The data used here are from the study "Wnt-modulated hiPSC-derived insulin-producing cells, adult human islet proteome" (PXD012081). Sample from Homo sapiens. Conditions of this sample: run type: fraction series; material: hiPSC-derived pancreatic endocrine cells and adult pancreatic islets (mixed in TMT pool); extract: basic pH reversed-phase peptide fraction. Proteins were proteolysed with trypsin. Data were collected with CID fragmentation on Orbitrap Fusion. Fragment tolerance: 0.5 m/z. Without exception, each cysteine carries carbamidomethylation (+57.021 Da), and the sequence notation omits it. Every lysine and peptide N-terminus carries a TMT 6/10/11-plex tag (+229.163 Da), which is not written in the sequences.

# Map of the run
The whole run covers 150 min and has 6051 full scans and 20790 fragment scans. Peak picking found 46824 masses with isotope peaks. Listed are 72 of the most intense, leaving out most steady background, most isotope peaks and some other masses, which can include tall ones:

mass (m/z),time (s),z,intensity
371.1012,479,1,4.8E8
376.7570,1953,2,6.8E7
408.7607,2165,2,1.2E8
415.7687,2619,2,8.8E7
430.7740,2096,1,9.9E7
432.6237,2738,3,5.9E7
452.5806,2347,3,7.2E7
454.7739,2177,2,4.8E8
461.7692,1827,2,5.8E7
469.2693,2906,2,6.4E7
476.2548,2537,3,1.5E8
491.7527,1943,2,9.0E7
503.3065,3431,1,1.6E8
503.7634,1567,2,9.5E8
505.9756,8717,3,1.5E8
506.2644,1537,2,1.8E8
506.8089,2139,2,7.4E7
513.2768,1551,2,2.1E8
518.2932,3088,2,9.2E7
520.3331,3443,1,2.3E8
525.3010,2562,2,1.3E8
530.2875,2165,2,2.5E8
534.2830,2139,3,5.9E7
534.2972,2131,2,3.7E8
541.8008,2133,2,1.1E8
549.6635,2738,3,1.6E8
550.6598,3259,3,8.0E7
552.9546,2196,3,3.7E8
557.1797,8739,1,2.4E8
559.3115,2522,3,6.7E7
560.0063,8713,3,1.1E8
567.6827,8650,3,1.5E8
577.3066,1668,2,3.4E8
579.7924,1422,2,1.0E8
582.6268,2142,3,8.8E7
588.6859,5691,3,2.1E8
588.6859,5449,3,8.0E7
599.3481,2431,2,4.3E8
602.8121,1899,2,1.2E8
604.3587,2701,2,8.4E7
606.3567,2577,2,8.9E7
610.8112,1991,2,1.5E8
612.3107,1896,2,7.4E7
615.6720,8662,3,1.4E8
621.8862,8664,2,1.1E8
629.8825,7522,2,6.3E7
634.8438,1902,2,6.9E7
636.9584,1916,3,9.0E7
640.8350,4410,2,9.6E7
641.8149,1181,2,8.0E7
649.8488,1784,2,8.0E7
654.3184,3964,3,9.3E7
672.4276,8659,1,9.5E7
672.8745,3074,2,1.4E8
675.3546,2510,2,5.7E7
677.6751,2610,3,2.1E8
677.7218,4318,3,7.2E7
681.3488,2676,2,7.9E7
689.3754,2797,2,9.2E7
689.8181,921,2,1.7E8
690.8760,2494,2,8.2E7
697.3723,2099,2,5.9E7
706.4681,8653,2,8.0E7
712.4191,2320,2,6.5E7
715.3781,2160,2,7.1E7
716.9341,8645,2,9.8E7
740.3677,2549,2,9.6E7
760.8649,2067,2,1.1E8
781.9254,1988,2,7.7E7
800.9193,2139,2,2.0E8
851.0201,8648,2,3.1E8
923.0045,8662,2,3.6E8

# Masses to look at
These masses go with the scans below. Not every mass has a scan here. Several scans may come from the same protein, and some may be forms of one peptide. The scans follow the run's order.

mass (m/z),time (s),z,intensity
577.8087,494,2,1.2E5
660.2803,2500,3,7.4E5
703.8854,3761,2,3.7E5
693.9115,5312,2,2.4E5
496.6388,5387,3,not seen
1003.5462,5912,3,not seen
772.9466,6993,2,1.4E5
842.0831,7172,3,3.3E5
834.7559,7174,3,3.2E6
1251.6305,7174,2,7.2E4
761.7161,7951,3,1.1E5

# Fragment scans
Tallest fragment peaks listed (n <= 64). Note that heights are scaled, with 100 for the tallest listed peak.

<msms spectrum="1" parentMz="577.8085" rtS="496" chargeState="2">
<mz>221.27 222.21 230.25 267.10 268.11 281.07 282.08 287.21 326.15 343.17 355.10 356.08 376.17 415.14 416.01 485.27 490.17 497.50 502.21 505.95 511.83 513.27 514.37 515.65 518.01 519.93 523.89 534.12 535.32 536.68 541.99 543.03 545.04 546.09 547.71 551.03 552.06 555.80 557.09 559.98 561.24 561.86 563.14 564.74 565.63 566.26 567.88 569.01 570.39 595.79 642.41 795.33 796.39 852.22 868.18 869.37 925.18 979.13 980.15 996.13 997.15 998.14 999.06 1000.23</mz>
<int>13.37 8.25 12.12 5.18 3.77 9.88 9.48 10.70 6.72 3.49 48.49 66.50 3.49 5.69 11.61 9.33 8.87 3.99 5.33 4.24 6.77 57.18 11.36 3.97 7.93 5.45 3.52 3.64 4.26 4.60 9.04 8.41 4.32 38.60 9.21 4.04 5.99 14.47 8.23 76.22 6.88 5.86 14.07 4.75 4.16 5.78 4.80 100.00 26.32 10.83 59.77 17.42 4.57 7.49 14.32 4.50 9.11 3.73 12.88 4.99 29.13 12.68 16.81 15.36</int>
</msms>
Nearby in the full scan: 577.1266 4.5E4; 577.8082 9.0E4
Interpretation: GPEGPQGQR
Confidence in the match: almost certain, 98%
From: Collagen alpha-2(V) chain (COL5A2, P05997)
Peak labels: 569.01 p-H2O^2+, 356.08 a2, 642.41 y6, 513.27 b3, 570.39 b4, 795.33 b6, 868.18 y8, 514.37 b3 13C, 287.21 b1, 485.27 a3, 796.39 b6 13C, 869.37 y8 13C, 343.17 y3-NH3

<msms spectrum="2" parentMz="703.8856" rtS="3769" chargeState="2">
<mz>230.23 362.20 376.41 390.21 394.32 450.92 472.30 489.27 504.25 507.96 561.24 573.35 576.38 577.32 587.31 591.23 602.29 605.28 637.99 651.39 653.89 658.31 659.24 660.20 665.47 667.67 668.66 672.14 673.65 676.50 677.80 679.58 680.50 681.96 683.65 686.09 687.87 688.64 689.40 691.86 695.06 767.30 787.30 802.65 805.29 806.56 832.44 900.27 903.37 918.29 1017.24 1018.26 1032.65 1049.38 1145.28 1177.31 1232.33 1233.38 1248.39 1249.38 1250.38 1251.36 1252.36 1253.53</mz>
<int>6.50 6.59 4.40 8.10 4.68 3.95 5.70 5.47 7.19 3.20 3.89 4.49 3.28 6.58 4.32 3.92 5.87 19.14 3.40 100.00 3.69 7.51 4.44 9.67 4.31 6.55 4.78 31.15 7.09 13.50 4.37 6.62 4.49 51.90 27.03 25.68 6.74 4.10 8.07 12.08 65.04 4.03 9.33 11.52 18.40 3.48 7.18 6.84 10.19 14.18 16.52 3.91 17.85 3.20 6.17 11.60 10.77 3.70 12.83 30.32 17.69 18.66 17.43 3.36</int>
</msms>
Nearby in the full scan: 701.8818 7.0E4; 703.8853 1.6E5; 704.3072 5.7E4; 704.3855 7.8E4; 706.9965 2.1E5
Interpretation: CNTVTINLSR
Confidence in the match: almost certain, 99%
From: Autophagy-related protein 2 homolog B (ATG2B, Q96BY7)
Peak labels: 695.06 p-H2O^2+, 686.09 b4-H2O or y6-NH3, 605.28 b3, 805.29 b5, 1032.65 b7, 1017.24 y9, 918.29 b6, 802.65 y7, 1232.33 b9, 903.37 y8, 787.30 b5-H2O, 390.21 b1, 504.25 b2, 900.27 b6-H2O, 362.20 a1, 577.32 a3, 602.29 y5, 472.30 y4-NH3, 489.27 y4, 587.31 b3-H2O, 1018.26 y9 13C, 1233.38 b9 13C

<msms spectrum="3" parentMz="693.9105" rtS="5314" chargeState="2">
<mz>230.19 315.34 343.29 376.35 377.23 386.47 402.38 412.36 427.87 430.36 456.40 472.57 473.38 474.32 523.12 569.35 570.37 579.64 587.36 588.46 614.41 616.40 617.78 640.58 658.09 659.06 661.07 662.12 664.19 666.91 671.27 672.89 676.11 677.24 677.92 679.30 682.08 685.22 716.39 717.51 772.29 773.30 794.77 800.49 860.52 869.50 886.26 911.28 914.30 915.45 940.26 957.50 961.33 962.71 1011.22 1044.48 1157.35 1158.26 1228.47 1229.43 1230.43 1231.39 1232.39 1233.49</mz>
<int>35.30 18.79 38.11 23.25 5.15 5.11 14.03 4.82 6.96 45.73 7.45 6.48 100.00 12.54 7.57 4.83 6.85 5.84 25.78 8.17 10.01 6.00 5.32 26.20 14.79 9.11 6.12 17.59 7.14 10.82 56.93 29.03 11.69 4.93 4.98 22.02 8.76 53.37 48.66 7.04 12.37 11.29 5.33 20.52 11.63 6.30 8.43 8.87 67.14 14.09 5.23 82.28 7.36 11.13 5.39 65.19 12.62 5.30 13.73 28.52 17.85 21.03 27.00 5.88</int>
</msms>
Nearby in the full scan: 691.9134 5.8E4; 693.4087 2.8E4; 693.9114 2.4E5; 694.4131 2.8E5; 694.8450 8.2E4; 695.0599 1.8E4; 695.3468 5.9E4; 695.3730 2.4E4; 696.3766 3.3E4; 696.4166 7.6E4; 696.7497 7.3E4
Interpretation: LSPSWNPK
Confidence in the match: almost certain, 99%
From: Autophagy-related protein 2 homolog B (ATG2B, Q96BY7)
Peak labels: 473.38 y2, 957.50 y6, 1044.48 y7, 685.22 p-H2O^2+, 430.36 b2, 343.29 b1, 587.36 y3, 376.35 y1, 800.49 b5, 315.34 a1, 402.38 a2, 474.32 y2 13C, 860.52 y5, 614.41 b4, 588.46 y3 13C, 456.40 y2-NH3, 570.37 y3-NH3, 377.23 y1 13C, 569.35 y3-H2O, 412.36 b2-H2O

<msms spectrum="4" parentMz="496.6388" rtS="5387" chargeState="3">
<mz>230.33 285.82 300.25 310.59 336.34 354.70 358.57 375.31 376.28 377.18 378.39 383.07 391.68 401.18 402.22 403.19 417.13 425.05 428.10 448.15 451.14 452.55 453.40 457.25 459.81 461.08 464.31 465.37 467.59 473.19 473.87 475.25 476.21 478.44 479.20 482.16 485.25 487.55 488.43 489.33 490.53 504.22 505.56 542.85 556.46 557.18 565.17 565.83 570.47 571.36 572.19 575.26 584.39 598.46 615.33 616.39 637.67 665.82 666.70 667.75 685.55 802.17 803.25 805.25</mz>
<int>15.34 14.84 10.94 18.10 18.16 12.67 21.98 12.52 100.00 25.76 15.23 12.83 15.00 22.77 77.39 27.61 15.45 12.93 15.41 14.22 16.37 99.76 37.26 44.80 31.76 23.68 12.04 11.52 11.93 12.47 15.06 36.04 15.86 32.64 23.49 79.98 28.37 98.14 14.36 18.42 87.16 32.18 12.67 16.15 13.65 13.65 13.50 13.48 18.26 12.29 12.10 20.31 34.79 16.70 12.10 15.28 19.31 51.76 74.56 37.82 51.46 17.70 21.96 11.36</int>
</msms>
Interpretation: QILTPMAQK
Confidence in the match: almost certain, 99%
From: Pumilio homolog 3 (PUM3, Q15397)
Peak labels: 376.28 y1, 452.55 y6^2+, 402.22 y5^2+, 685.55 b4, 457.25 b6^2+, 584.39 b3, 504.22 y2, 377.18 y1 13C, 575.26 y3, 391.68 b5^2+, 565.83 y8^2+

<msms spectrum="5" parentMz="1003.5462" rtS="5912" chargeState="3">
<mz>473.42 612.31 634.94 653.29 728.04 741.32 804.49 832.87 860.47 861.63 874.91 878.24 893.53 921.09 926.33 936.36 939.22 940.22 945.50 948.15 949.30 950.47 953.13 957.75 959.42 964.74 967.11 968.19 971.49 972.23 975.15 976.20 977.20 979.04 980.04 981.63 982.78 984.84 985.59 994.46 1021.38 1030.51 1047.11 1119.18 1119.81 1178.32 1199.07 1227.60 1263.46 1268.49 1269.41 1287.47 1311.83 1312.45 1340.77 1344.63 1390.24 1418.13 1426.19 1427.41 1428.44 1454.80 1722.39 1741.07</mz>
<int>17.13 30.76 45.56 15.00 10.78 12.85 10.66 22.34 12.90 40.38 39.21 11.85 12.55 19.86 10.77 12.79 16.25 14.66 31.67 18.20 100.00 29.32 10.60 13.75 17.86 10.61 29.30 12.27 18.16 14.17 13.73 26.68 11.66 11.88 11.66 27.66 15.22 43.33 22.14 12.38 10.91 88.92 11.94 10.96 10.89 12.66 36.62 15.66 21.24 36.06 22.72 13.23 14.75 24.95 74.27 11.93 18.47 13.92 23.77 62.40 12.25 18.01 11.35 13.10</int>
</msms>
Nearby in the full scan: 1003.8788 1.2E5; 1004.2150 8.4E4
Interpretation: VGPP(+15.99)GPAGAP(+15.99)GPAGPLGEP(+15.99)GKEGPP(+15.99)GLR
Confidence in the match: more likely than not, 65%
From: Collagen alpha-2(V) chain (COL5A2, P05997), if the peptide is right
Peak labels: 949.30 b9, 1030.51 y19^2+, 1340.77 y27^2+, 634.94 y10^2+, 861.63 y15^2+, 874.91 y26^3+, 1199.07 b22^2+, 1268.49 y10, 945.50 y17^2+, 612.31 y6, 950.47 b9 13C, 1312.45 y26^2+, 1269.41 y10 13C, 832.87 y14^2+, 1263.46 y25^2+, 1454.80 y12, 1227.60 b23^2+, 653.29 b5, 1418.13 b27^2+, 1287.47 b13, 741.32 y7, 1178.32 y23^2+, 1344.63 b14, 878.24 b8

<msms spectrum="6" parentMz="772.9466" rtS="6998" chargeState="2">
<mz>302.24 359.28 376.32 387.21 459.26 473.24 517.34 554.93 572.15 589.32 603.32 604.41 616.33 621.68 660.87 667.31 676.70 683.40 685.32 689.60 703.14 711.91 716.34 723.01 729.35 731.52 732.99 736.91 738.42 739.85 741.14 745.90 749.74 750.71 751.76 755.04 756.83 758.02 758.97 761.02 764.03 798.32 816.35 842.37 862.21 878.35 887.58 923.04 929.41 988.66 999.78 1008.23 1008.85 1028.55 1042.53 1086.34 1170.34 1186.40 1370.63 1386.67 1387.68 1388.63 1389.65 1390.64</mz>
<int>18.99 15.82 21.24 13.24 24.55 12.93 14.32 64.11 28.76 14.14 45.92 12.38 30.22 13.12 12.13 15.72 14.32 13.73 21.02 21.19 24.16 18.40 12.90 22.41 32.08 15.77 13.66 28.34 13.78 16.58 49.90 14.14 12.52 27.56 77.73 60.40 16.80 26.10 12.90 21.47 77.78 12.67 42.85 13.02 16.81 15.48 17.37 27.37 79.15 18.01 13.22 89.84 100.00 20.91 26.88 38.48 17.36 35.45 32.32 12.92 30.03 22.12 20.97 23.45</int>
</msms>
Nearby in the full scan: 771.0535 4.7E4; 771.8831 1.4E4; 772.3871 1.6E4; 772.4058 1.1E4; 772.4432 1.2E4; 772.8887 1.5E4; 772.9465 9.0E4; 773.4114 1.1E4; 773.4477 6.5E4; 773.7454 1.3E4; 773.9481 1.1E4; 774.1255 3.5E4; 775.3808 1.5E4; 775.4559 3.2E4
Interpretation: EGTVSLILQAER
Confidence in the match: almost certain, 99%
From: Isoform IFT80-L of Intraflagellar transport protein 80 homolog (IFT80, Q9P2H3-3) (or a close relative)
Peak labels: 929.41 y8, 764.03 p-H2O^2+, 816.35 b6, 1186.40 y11, 1370.63 b11, 729.35 y6, 616.33 y5 or b4, 1042.53 b8, 703.14 b5, 685.32 b5-H2O, 1028.55 y9, 842.37 y7, 798.32 b6-H2O

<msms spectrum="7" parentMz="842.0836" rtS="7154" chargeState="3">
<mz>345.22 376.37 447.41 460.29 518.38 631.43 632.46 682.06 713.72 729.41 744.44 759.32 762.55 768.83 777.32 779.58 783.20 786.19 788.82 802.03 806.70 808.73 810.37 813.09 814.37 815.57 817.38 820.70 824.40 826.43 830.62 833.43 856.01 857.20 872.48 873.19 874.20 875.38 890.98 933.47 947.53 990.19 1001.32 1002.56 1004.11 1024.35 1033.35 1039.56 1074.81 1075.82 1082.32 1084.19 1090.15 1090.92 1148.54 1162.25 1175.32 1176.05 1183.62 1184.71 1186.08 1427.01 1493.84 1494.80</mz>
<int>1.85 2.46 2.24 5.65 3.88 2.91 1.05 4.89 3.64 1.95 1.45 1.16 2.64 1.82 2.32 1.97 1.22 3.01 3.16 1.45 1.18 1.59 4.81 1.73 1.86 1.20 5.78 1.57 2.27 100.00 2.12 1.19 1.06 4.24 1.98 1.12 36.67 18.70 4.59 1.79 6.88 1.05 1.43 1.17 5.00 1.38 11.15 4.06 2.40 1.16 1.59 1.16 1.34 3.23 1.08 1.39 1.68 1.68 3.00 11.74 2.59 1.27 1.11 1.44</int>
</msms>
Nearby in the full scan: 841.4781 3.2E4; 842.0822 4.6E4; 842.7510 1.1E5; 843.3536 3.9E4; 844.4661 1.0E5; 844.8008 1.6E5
Interpretation: DDANNDPQWSEEQLIAAK with a sodium ion in place of a proton (+21.982 Da); the site is not settled
Confidence in the match: highly likely, 90%
From: Bifunctional phosphoribosylaminoimidazole carboxylase/phosphoribosylaminoimidazole succinocarboxamide synthetase (PAICS, P22234)
Peak labels: 826.43 y12^2+, 874.20 b6, 875.38 b6 13C, 1033.35 y16^2+, 947.53 b14^2+, 460.29 b2, 1004.11 b15^2+, 890.98 b13^2+, 1039.56 b16^2+, 518.38 y3, 713.72 y10^2+, 631.43 y4, 762.55 b11^2+, 376.37 y1, 777.32 y11^2+, 447.41 y2, 632.46 y4 13C

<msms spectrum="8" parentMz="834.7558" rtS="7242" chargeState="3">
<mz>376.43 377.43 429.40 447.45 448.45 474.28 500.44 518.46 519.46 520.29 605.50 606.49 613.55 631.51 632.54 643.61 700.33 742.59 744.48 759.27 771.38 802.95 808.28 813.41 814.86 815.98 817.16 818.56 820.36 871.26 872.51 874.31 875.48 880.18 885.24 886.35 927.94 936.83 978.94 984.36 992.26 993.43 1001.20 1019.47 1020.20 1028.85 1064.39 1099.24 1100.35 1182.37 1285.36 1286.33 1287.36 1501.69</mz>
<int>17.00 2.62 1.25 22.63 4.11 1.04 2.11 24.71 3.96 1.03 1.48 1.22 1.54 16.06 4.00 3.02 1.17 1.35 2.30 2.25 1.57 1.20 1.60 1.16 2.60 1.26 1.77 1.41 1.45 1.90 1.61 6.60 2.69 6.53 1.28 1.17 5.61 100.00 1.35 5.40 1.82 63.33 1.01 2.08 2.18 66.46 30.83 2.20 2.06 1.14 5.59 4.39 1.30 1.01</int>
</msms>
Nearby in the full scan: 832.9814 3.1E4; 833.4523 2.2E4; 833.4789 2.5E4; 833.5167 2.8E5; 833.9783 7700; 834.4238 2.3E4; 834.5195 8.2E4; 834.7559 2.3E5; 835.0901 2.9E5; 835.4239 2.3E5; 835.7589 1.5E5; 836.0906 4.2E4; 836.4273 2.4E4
Relative to scan 7, the neutral mass is about 21.98 Da lighter. The peaks in common include scan 7's b6, y1, y2, y3 and y4. Moved by the same mass, divided by the ion's charge: scan 7's b13^2+ to 880.18, b14^2+ to 936.83, b15^2+ to 993.43, b16^2+ to 1028.85.
Interpretation: DDANNDPQWSEEQLIAAK
Confidence in the match: almost certain, 99%
From: Bifunctional phosphoribosylaminoimidazole carboxylase/phosphoribosylaminoimidazole succinocarboxamide synthetase (PAICS, P22234)
Peak labels: 936.83 b14^2+, 1028.85 b16^2+, 993.43 b15^2+, 1064.39 b17^2+, 518.46 y3, 447.45 y2, 376.43 y1, 631.51 y4, 874.31 b6, 880.18 b13^2+, 1285.36 b9, 1286.33 b9 13C, 448.45 y2 13C, 632.54 y4 13C, 519.46 y3 13C, 643.61 b9^2+, 875.48 b6 13C, 377.43 y1 13C, 814.86 y12^2+, 744.48 y5, 759.27 b5, 1099.24 b8, 500.44 y3-H2O, 1019.47 b16-H2O^2+

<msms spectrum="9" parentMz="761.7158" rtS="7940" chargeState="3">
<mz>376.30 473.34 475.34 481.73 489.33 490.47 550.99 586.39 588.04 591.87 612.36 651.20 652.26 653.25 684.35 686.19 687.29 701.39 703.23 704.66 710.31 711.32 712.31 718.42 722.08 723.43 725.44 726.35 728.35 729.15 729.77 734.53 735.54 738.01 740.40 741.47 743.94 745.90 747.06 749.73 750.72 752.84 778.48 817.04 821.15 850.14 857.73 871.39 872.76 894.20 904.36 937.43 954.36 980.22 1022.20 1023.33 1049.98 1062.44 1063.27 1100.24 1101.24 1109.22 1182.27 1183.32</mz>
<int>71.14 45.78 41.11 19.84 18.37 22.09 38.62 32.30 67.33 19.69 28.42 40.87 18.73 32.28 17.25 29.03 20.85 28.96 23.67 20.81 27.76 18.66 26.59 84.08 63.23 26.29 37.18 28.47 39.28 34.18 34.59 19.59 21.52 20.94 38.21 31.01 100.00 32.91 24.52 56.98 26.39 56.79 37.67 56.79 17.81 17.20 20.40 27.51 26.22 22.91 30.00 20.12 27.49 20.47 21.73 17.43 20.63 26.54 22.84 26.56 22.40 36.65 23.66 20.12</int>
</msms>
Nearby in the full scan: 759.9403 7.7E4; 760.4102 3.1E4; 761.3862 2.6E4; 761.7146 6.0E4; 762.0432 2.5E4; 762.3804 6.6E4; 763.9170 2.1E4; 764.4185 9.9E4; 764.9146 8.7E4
Interpretation: YMELTIEPVQQAGCSATR
Confidence in the match: highly likely, 90%
From: Transmembrane protein 44 (TMEM44, Q2T9K0)
Peak labels: 588.04 y11^2+, 722.08 y7, 817.04 b12^2+, 651.20 y6, 653.25 b3 or b9^2+, 980.22 b6, 850.14 y8

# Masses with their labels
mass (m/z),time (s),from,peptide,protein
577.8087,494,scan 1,GPEGPQGQR,COL5A2
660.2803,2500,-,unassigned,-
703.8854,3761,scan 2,CNTVTINLSR,ATG2B
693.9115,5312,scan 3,LSPSWNPK,ATG2B
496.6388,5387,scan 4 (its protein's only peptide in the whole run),QILTPMAQK,PUM3 (rests on one peptide)
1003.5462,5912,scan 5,VGPP(+15.99)GPAGAP(+15.99)GPAGPLGEP(+15.99)GKEGPP(+15.99)GLR (uncertain),"COL5A2, if the peptide is right"
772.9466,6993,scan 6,EGTVSLILQAER,IFT80 (or a close relative)
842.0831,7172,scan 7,DDANNDPQWSEEQLIAAK with a sodium ion in place of a proton (+21.982 Da) (unlocalised),PAICS
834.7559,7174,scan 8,DDANNDPQWSEEQLIAAK,PAICS
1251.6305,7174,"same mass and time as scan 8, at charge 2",DDANNDPQWSEEQLIAAK,PAICS
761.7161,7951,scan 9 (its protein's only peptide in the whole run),YMELTIEPVQQAGCSATR,TMEM44 (rests on one peptide)

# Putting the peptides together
- Scans 2 and 3: 2 peptides of Autophagy-related protein 2 homolog B (ATG2B, Q96BY7). These scans cover residues 254-261 and 1295-1304 of its 2078 residues.